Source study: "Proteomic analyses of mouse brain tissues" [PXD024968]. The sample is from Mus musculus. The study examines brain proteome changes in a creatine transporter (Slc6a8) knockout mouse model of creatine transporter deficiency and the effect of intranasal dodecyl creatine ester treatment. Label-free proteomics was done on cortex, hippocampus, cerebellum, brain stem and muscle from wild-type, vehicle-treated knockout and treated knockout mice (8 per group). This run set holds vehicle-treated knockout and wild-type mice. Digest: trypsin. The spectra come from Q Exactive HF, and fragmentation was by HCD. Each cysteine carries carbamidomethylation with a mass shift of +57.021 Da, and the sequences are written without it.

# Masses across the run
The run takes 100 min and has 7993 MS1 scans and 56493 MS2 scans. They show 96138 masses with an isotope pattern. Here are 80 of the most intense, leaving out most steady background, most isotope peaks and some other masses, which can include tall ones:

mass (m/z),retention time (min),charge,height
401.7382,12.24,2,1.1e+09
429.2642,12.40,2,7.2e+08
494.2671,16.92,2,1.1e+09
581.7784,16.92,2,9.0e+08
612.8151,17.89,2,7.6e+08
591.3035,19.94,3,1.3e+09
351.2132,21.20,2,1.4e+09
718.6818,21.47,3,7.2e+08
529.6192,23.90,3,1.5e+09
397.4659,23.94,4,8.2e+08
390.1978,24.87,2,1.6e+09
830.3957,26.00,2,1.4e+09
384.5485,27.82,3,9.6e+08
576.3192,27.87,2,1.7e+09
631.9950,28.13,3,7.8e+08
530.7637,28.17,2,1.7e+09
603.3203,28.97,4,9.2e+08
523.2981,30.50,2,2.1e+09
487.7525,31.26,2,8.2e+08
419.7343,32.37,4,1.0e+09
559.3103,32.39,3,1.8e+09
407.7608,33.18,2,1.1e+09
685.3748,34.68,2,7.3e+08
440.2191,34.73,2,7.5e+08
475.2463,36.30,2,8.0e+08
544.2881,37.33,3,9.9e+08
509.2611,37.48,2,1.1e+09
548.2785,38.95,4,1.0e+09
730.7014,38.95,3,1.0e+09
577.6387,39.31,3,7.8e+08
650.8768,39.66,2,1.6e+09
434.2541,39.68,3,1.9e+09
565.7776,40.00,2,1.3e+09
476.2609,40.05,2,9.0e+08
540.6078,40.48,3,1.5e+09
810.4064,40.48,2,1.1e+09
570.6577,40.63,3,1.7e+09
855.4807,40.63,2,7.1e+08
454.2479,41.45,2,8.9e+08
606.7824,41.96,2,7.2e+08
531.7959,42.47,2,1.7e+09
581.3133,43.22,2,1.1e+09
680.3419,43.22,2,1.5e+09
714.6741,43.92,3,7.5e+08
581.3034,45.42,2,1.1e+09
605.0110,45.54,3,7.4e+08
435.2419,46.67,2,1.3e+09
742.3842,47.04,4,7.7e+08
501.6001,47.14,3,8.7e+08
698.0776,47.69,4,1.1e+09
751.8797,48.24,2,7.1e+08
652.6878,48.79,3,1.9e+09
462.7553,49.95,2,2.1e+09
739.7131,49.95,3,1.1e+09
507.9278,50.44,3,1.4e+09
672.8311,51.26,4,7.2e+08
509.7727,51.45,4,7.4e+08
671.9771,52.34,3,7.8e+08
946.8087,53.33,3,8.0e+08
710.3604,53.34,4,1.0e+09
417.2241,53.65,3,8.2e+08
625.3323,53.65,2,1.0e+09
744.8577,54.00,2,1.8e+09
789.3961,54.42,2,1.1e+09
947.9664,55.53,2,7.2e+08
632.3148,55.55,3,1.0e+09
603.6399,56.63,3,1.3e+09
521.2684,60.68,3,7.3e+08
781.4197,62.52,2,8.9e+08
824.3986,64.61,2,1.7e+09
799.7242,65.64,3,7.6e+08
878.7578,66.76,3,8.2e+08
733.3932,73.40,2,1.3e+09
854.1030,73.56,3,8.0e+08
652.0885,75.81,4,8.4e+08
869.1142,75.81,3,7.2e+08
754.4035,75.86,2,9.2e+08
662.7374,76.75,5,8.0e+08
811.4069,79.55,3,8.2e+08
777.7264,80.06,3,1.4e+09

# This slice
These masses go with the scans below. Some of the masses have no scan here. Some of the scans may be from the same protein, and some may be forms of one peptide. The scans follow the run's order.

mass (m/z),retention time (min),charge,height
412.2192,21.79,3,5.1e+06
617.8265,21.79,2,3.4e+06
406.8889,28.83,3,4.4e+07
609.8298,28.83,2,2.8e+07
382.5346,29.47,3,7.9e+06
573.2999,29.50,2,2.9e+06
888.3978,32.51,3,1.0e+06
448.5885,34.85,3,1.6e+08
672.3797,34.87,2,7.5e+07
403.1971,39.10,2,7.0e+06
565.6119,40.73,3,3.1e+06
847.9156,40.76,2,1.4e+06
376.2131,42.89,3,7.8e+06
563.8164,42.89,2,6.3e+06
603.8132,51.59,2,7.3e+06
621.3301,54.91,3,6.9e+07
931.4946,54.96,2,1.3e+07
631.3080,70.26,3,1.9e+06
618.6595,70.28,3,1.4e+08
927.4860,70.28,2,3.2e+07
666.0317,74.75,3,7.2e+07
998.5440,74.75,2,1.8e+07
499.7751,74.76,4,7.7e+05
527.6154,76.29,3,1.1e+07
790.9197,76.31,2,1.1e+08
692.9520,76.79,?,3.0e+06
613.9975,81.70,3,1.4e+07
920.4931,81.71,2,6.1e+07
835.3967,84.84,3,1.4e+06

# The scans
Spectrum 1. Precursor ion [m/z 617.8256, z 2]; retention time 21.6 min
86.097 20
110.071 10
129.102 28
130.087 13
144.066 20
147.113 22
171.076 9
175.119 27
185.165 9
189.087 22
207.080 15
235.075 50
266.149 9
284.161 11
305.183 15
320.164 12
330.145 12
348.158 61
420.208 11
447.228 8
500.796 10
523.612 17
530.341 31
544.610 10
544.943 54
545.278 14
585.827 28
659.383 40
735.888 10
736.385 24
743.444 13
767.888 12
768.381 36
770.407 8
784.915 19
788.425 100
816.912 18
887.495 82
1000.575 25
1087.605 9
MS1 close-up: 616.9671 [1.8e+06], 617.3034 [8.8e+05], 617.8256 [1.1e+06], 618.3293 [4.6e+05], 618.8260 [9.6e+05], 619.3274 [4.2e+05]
Assigned peaks:
175.119  y1 +R
530.341  y5
659.383  y6 +E
788.425  y7 +E
887.495  y8 +V
1000.575  y9 +L
500.796  y9^2
1087.605  y10 +S
235.075  b2 +M[+15.9949]S
348.158  b3 +L
447.228  b4 +V
171.076  b2-CH4SO
284.161  b3-CH4SO
330.145  b3-H2O
207.080  a2
320.164  a3
585.827  parent-CH4SO^2
86.097  immonium L/I
ID: M[+15.9949]SLVEEGAVKR
Estimated probability: 0.99
Runners-up: none close
Source protein: Glycogen phosphorylase, muscle form (Pygm, Q9WUB3)

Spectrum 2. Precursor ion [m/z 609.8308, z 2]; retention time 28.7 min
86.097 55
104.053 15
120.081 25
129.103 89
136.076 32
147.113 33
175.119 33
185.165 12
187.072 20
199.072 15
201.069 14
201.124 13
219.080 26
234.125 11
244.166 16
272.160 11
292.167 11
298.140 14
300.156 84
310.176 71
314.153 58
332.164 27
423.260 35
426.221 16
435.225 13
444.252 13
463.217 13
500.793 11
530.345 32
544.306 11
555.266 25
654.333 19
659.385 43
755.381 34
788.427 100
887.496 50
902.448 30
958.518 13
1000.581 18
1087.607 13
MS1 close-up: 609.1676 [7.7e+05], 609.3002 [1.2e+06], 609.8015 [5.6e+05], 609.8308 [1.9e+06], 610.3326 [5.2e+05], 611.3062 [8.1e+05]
Compared with scan 1, this peptide measures about 15.99 Da lighter. Shared peaks include that scan's y1, y5, y6, y7, y8, y9, y9^2 and y10. Shifted by that mass: that scan's b2 to 219.080, b3 to 332.164.
Assigned peaks:
175.119  y1 +R
530.345  y5
659.385  y6 +E
788.427  y7 +E
887.496  y8 +V
444.252  y8^2
1000.581  y9 +L
500.793  y9^2
1087.607  y10 +S
544.306  y10^2
219.080  b2 +MS
332.164  b3 +L
201.069  b2-H2O
314.153  b3-H2O
187.072  internal EG
201.124  internal SL
86.097  immonium L/I
104.053  immonium M
ID: MSLVEEGAVKR
Estimated probability: 0.99
Runners-up: none close
Source protein: Glycogen phosphorylase, muscle form (Pygm, Q9WUB3)

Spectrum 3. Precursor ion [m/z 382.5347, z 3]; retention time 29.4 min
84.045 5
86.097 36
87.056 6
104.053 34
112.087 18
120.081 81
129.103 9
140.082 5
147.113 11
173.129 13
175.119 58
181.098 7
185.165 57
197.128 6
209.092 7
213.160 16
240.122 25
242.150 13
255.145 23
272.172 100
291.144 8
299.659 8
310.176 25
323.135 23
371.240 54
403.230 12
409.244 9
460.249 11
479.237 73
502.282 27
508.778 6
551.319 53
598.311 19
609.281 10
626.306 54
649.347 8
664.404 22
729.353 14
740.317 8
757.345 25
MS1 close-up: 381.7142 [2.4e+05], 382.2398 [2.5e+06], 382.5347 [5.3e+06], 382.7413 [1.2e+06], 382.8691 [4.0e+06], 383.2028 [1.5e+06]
Assigned peaks:
175.119  y1 +R
272.172  y2 +P
371.240  y3 +V
502.282  y4 +M
649.347  y5 +F
403.230  y6^2 +R
460.249  y7^2 +N
508.778  y8^2 +P
255.145  y2-NH3
209.092  b2-H2O
323.135  b3-H2O
479.237  b4-H2O
240.122  b4-H2O^2
626.306  b5-H2O
757.345  b6-H2O
197.128  internal VP
84.045  immonium E-H2O
87.056  immonium N
104.053  immonium M
112.087  immonium R-NH3
120.081  immonium F
ID: EPNRFMVPR
Estimated probability: 0.99
Runners-up: none close
Source protein: Glycogen phosphorylase, muscle form (Pygm, Q9WUB3)

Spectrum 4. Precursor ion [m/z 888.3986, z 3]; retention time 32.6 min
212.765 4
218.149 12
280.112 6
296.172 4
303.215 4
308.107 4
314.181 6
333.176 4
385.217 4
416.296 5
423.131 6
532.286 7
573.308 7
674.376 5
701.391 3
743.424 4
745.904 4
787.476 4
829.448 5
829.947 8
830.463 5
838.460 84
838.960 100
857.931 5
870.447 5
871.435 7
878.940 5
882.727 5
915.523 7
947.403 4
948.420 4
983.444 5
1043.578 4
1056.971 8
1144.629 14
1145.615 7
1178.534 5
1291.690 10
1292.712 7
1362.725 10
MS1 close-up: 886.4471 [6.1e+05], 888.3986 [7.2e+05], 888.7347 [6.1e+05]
Assigned peaks:
218.149  y2 +AK
333.176  y3 +D
701.391  y7
1145.615  y10 +CRK
573.308  y10^2
983.444  y17^2
1056.971  y18^2 +F
1178.534  y20^2 +DK
308.107  b2 +CF
423.131  b3 +D
280.112  a2
882.727  parent-NH3^3
ID: CFDKFCANTCVDCRKPISADAK
Estimated probability: 0.90
Runners-up: none close
Source protein: Four and a half LIM domains protein 1 (Fhl1, P97447)

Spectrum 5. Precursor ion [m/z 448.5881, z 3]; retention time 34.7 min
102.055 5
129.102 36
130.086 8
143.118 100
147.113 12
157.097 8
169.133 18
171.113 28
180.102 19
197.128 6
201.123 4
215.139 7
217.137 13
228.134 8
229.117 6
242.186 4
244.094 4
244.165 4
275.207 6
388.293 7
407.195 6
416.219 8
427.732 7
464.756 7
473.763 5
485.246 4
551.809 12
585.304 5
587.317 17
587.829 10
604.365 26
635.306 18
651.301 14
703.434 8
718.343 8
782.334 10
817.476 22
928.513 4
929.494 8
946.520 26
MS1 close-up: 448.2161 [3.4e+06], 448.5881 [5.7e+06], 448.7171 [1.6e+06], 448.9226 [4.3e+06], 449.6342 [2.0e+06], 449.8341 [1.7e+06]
Assigned peaks:
147.113  y1 +K
275.207  y2 +K
388.293  y3 +L
604.365  y5 +SE
703.434  y6 +V
817.476  y7 +N
946.520  y8 +E
473.763  y8^2
551.809  y10^2 +GV
171.113  b2 +GL
129.102  y1-H2O
130.086  y1-NH3
928.513  y8-H2O
929.494  y8-NH3
464.756  y8-H2O^2
143.118  a2
157.097  internal GV
201.123  internal VE-CO
228.134  internal AGV
229.117  internal VE
242.186  internal LK
244.094  internal EN
102.055  immonium E
ID: GLAGVENVSELKK
Estimated probability: 0.99
Runners-up: none close
Source protein: Glycogen phosphorylase, muscle form (Pygm, Q9WUB3)

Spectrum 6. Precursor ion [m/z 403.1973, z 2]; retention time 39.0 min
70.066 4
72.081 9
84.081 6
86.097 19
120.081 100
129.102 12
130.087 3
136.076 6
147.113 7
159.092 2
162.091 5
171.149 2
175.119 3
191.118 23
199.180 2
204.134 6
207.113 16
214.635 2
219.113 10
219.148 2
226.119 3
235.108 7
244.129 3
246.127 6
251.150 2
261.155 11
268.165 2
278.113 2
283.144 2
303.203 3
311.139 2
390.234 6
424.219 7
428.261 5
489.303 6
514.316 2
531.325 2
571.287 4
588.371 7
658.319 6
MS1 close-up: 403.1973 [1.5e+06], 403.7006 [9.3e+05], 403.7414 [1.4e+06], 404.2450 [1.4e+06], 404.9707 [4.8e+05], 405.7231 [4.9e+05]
Assigned peaks:
147.113  y1 +K
204.134  y2 +G
261.155  y3 +G
129.102  y1-H2O
130.087  y1-NH3
244.129  y3-NH3
70.066  immonium P
84.081  immonium K-NH3
86.097  immonium L/I
ID: SLCSPGGK
Estimated probability: 0.90
Runners-up: none close
Source protein: Golgi-associated RAB2 interactor protein 1B (Garin1b, Q3UZD7)
Another precursor seems to contribute: AFVVSVGK, charge 2, m/z 403.74; its peaks: b2 219.113, y3 303.203, y4 390.234, y5 489.303, y6 588.371

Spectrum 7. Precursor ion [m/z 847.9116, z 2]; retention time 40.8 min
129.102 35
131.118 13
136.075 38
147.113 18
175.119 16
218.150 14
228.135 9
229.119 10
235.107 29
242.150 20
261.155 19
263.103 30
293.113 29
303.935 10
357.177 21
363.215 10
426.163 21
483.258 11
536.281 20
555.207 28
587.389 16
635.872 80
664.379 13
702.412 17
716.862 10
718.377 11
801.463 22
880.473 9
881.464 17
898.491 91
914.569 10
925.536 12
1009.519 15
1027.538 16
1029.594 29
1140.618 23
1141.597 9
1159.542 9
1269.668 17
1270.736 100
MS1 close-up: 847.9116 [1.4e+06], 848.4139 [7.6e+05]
Assigned peaks:
147.113  y1 +K
261.155  y2 +N
536.281  y4 +FQ
664.379  y5 +K
898.491  y7 +PH
1027.538  y8 +E
1140.618  y9 +L
1269.668  y10 +E
716.862  y11^2 +Y
263.103  b2 +DF
426.163  b3 +Y
555.207  b4 +E
1159.542  b9
129.102  y1-H2O
881.464  y7-NH3
1009.519  y8-H2O
235.107  a2
293.113  internal YE
363.215  internal PHK
136.075  immonium Y
ID: DFYELEPHKFQNK
Estimated probability: 0.99
Runners-up: none close
Source protein: Glycogen phosphorylase, muscle form (Pygm, Q9WUB3)

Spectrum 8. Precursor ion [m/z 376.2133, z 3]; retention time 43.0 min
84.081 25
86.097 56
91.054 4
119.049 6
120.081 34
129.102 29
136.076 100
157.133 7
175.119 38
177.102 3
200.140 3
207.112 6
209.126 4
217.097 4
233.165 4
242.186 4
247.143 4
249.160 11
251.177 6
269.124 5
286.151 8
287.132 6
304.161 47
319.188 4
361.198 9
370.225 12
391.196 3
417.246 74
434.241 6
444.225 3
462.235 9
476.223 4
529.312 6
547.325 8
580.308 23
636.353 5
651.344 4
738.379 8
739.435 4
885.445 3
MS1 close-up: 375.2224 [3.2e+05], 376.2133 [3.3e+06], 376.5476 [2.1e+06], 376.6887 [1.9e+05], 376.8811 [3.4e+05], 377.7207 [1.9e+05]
Assigned peaks:
175.119  y1 +R
304.161  y2 +E
417.246  y3 +L
209.126  y3^2
580.308  y4 +Y
651.344  y5 +A
738.379  y6 +S
885.445  y7 +F
242.186  b2 +LK
547.325  b5 +FSA
286.151  y2-H2O
287.132  y2-NH3
529.312  b5-H2O
434.241  internal KFSA
84.081  immonium K-NH3
86.097  immonium L/I
120.081  immonium F
136.076  immonium Y
ID: LKFSAYLER
Estimated probability: 0.98
Runners-up: none close
Source protein: Glycogen phosphorylase, muscle form (Pygm, Q9WUB3)

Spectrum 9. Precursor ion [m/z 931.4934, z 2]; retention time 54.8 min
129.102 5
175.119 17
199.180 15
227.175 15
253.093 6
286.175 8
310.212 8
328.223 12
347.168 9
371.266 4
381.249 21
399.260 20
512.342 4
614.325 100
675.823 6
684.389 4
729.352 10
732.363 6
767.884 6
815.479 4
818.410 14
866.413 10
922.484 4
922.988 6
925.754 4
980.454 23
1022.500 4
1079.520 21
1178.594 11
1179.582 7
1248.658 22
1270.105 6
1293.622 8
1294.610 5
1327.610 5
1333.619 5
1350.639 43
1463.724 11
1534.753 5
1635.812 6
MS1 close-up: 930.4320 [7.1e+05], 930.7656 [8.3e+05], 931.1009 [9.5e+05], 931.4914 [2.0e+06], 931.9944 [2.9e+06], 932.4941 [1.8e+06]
Assigned peaks:
175.119  y1 +R
347.168  y3 +GD
614.325  y6 +PAV
729.352  y7 +D
866.413  y8 +H
980.454  y9 +N
1079.520  y10 +V
1178.594  y11 +V
1293.622  y12 +D
1350.639  y13 +G
675.823  y13^2
1463.724  y14 +I
732.363  y14^2
1534.753  y15 +A
767.884  y15^2
1635.812  y16 +T
818.410  y16^2
227.175  b2 +LI
328.223  b3 +T
399.260  b4 +A
512.342  b5 +I
684.389  b7 +GD
1248.658  b12
1333.619  y13-NH3
310.212  b3-H2O
381.249  b4-H2O
199.180  a2
371.266  a4
922.484  parent-H2O^2
253.093  internal HD
286.175  internal ITA
922.988  parent-H2O^2 isotope
ID: LITAIGDVVNHDPAVGDR
Estimated probability: 0.99
Runners-up: none close
Source protein: Glycogen phosphorylase, muscle form (Pygm, Q9WUB3)

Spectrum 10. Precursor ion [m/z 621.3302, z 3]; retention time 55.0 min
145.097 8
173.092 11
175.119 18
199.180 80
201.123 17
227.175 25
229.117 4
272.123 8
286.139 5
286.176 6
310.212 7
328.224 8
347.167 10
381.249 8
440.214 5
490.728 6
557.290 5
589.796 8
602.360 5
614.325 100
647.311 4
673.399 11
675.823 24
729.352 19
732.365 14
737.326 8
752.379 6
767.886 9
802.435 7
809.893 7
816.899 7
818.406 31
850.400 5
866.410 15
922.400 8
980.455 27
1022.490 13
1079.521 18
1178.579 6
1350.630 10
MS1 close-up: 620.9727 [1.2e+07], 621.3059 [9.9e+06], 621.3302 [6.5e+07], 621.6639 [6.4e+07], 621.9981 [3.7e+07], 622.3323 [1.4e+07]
Same neutral mass as scan 9, in a different charge state and at about the same time. Recurring here: scan 9's y9, y10, y11, y13, y13^2, y14^2, y15^2 and y16^2.
Assigned peaks:
175.119  y1 +R
347.167  y3 +GD
614.325  y6 +PAV
729.352  y7 +D
866.410  y8 +H
980.455  y9 +N
490.728  y9^2
1079.521  y10 +V
1178.579  y11 +V
589.796  y11^2
647.311  y12^2 +D
1350.630  y13 +G
675.823  y13^2
732.365  y14^2 +I
767.886  y15^2 +A
818.406  y16^2 +T
227.175  b2 +LI
328.224  b3 +T
809.893  y16-NH3^2
310.212  b3-H2O
381.249  b4-H2O
199.180  a2
145.097  internal TA-CO
173.092  internal TA
272.123  internal GDV
286.139  internal IGD
286.176  internal ITA
440.214  internal PAVGD
ID: LITAIGDVVNHDPAVGDR
Estimated probability: 0.99
Runners-up: none close
Source protein: Glycogen phosphorylase, muscle form (Pygm, Q9WUB3)

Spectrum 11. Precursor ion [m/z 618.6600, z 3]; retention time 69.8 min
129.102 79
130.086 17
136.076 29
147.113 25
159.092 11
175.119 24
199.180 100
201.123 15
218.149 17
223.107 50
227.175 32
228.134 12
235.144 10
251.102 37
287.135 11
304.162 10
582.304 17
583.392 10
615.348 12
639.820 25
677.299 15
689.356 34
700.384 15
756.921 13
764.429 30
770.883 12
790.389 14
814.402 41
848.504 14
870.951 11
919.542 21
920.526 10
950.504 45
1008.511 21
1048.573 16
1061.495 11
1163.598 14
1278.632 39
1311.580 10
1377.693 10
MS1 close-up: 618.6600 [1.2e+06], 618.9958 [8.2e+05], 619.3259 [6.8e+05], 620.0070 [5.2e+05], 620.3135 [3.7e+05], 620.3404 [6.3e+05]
Assigned peaks:
147.113  y1 +K
218.149  y2 +A
848.504  y7
919.542  y8 +A
1048.573  y9 +E
1163.598  y10 +D
582.304  y10^2
1278.632  y11 +D
639.820  y11^2
1377.693  y12 +V
689.356  y12^2
770.883  y13^2 +Y
814.402  y14^2 +S
870.951  y15^2 +L
227.175  b2 +LL
129.102  y1-H2O
130.086  y1-NH3
201.123  y2-NH3
199.180  a2
223.107  internal SY-CO
251.102  internal SY
136.076  immonium Y
ID: LLSYVDDEAFIRDVAK
Estimated probability: 0.99
Runners-up: none close
Source protein: Glycogen phosphorylase, muscle form (Pygm, Q9WUB3)

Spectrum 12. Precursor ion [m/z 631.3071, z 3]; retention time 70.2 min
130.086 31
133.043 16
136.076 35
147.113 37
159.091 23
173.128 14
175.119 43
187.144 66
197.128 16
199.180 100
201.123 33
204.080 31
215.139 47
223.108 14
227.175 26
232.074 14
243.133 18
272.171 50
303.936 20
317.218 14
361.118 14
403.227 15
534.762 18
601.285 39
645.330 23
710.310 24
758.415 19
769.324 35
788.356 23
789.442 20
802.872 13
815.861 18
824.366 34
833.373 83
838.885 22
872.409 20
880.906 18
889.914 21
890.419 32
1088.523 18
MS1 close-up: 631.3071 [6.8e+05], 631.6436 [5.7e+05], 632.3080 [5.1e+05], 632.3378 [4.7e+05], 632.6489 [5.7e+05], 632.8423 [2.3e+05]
Assigned peaks:
147.113  y1 +K
317.218  y3 +VA
601.285  y10^2
833.373  y14^2
889.914  y15^2 +L
227.175  b2 +LL
788.356  b13^2
130.086  y1-NH3
201.123  y2-NH3
534.762  y9-H2O^2
824.366  y14-H2O^2
880.906  y15-H2O^2
199.180  a2
136.076  immonium Y
890.419  y15^2 isotope
ID: LLSYVDDEAFIRDVAK and a calcium ion in place of two protons (+37.947 Da), position not fixed by the fragments
Estimated probability: 0.40
Runners-up: none close
Source protein: Glycogen phosphorylase, muscle form (Pygm, Q9WUB3), if the peptide is right

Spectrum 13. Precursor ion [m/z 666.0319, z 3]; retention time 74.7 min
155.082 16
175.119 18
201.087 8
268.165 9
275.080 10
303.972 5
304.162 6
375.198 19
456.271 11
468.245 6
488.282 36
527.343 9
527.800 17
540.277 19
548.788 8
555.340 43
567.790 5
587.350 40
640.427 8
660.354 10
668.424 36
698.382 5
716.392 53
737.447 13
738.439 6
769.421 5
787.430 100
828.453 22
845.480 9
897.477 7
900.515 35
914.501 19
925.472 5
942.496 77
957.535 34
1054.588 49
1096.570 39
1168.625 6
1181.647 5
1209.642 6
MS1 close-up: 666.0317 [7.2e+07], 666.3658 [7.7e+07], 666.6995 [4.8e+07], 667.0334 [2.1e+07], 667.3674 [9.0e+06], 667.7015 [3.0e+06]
Assigned peaks:
175.119  y1 +R
304.162  y2 +E
375.198  y3 +A
488.282  y4 +I
587.350  y5 +V
716.392  y6 +E
787.430  y7 +A
900.515  y8 +L
957.535  y9 +G
1054.588  y10 +P
527.800  y10^2
1168.625  y11 +N
456.271  b3 +RWL
555.340  b4 +V
668.424  b5 +L
828.453  b6 +C
942.496  b7 +N
1096.570  b9 +PG
548.788  b9^2
698.382  y6-H2O
769.421  y7-H2O
925.472  b7-NH3
540.277  b9-NH3^2
527.343  a4
640.427  a5
914.501  a7
660.354  parent-NH3^3
155.082  internal PG
201.087  internal AE
268.165  internal PGL
275.080  internal CN
468.245  internal PGLAE
ID: RWLVLCNPGLAEVIAER
Estimated probability: 0.99
Runners-up: none close
Source protein: Glycogen phosphorylase, muscle form (Pygm, Q9WUB3)

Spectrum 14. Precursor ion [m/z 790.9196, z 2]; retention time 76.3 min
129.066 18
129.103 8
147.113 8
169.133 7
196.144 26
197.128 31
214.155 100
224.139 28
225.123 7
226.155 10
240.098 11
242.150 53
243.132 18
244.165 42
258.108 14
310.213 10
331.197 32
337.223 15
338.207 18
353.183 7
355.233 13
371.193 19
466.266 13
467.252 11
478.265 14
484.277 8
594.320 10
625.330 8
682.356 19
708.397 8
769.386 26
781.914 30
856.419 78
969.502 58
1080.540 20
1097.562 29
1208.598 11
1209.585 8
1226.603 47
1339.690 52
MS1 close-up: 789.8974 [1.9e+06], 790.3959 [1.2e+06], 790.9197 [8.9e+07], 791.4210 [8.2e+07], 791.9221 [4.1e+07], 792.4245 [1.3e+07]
Assigned peaks:
147.113  y1 +K
244.165  y2 +P
331.197  y3 +S
478.265  y4 +F
625.330  y5 +F
682.356  y6 +G
769.386  y7 +S
856.419  y8 +S
969.502  y9 +L
1097.562  y10 +Q
1226.603  y11 +E
1339.690  y12 +I
242.150  b2 +QI
355.233  b3 +I
484.277  b4 +E
129.103  y1-H2O
226.155  y2-H2O
1080.540  y10-NH3
1208.598  y11-H2O
1209.585  y11-NH3
224.139  b2-H2O
225.123  b2-NH3
337.223  b3-H2O
338.207  b3-NH3
466.266  b4-H2O
467.252  b4-NH3
594.320  b5-H2O
708.397  b6-NH3
214.155  a2
781.914  parent-H2O^2
240.098  internal EQ-H2O
243.132  internal IE
258.108  internal EQ
353.183  internal IEQ-H2O
371.193  internal IEQ
ID: QIIEQLSSGFFSPK
Estimated probability: 0.99
Runners-up: none close
Source protein: Glycogen phosphorylase, muscle form (Pygm, Q9WUB3)

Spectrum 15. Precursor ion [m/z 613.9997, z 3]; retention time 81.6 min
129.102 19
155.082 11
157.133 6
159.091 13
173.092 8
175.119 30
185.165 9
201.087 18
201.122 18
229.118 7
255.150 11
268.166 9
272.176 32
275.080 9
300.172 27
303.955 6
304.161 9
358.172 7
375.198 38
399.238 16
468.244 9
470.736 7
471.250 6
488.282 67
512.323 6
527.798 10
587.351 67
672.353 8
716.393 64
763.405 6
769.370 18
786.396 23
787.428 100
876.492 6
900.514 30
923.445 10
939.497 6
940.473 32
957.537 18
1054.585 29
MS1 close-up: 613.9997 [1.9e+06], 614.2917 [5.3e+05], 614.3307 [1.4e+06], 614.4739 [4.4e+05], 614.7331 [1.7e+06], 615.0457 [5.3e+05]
Compared with scan 13, this peptide measures about 156.10 Da lighter. Recurring here: scan 13's y4, y5, y6, y7, y8, y9, y10 and y10^2. Moved by the same mass: that scan's b3 to 300.172 (b2 here), b4 to 399.238 (b3 here), b5 to 512.323 (b4 here), b6 to 672.353 (b5 here), b7 to 786.396 (b6 here).
Assigned peaks:
175.119  y1 +R
304.161  y2 +E
375.198  y3 +A
488.282  y4 +I
587.351  y5 +V
716.393  y6 +E
787.428  y7 +A
900.514  y8 +L
957.537  y9 +G
1054.585  y10 +P
527.798  y10^2
300.172  b2 +WL
399.238  b3 +V
512.323  b4 +L
672.353  b5 +C
786.396  b6 +N
940.473  b8 +PG
358.172  y3-NH3
769.370  b6-NH3
923.445  b8-NH3
272.176  a2
155.082  internal PG
173.092  internal AE-CO
201.087  internal AE
201.122  internal EV-CO
229.118  internal EV
268.166  internal PGL
275.080  internal CN
468.244  internal PGLAE
159.091  immonium W
ID: WLVLCNPGLAEVIAER
Estimated probability: 0.99
Runners-up: none close
Source protein: Glycogen phosphorylase, muscle form (Pygm, Q9WUB3)

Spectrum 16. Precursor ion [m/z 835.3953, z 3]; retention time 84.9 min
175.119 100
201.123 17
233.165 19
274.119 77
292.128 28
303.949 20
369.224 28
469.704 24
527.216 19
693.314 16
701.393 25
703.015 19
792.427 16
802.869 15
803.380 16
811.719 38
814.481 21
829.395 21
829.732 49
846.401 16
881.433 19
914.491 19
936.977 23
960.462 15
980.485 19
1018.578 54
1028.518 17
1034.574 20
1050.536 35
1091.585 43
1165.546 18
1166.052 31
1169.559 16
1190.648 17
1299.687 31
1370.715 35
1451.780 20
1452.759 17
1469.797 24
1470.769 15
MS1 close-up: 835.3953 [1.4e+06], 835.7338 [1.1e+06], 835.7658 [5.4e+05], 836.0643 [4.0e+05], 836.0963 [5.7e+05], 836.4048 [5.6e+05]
Assigned peaks:
175.119  y1 +R
701.393  y6
814.481  y7 +I
1034.574  y9 +GY
1091.585  y10 +G
1190.648  y11 +V
1451.780  y13 +FN
802.869  y14^2 +D[+37.9469]
980.485  y17^2 +NLK
811.719  y21^3
527.216  b9^2
1165.546  b21^2
829.395  parent-H2O^3
829.732  parent-NH3^3
1166.052  b21^2 isotope
ID: APNDFNLKDFNVGGYIQAVLDR + a calcium ion in place of two protons (+37.947 Da) (site open)
Estimated probability: 0.40
Runners-up: none close
Source protein: Glycogen phosphorylase, muscle form (Pygm, Q9WUB3), if the peptide is right

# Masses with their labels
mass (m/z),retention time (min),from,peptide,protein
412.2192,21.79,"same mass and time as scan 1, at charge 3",M[+15.9949]SLVEEGAVKR,Pygm
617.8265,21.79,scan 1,M[+15.9949]SLVEEGAVKR,Pygm
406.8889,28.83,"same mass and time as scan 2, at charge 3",MSLVEEGAVKR,Pygm
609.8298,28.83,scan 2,MSLVEEGAVKR,Pygm
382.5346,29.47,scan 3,EPNRFMVPR,Pygm
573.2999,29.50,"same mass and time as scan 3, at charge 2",EPNRFMVPR,Pygm
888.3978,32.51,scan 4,CFDKFCANTCVDCRKPISADAK,Fhl1
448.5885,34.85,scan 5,GLAGVENVSELKK,Pygm
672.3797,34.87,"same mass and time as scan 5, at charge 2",GLAGVENVSELKK,Pygm
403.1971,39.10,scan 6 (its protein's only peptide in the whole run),SLCSPGGK,Garin1b (rests on one peptide)
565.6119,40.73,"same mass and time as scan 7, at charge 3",DFYELEPHKFQNK,Pygm
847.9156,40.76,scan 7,DFYELEPHKFQNK,Pygm
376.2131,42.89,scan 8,LKFSAYLER,Pygm
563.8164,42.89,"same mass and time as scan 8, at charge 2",LKFSAYLER,Pygm
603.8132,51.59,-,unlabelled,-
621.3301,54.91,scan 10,LITAIGDVVNHDPAVGDR,Pygm
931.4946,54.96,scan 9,LITAIGDVVNHDPAVGDR,Pygm
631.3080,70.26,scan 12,LLSYVDDEAFIRDVAK with a calcium ion in place of two protons (+37.947 Da); the site is not settled (only a guess),"Pygm, if the peptide is right"
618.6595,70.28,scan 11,LLSYVDDEAFIRDVAK,Pygm
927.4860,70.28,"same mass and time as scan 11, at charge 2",LLSYVDDEAFIRDVAK,Pygm
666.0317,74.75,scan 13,RWLVLCNPGLAEVIAER,Pygm
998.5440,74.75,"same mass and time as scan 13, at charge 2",RWLVLCNPGLAEVIAER,Pygm
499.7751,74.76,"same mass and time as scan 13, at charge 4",RWLVLCNPGLAEVIAER,Pygm
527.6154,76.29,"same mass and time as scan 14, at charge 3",QIIEQLSSGFFSPK,Pygm
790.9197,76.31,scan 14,QIIEQLSSGFFSPK,Pygm
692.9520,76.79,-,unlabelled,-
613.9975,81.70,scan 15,WLVLCNPGLAEVIAER,Pygm
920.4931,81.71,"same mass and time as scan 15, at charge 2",WLVLCNPGLAEVIAER,Pygm
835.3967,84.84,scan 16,APNDFNLKDFNVGGYIQAVLDR with a calcium ion in place of two protons (+37.947 Da) (unlocalised) (only a guess),"Pygm, if the peptide is right"

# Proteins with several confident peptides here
- Scans 1, 2, 3, 5, 7, 8, 9, 10, 11, 13, 14 and 15: 10 peptides of Glycogen phosphorylase, muscle form (Pygm, Q9WUB3). These scans cover residues 18-30, 429-439, 471-483, 491-507, 522-537, 544-552, 594-602, 623-640 and 741-754 of its 842 residues. Scans 12 and 16 may belong here too.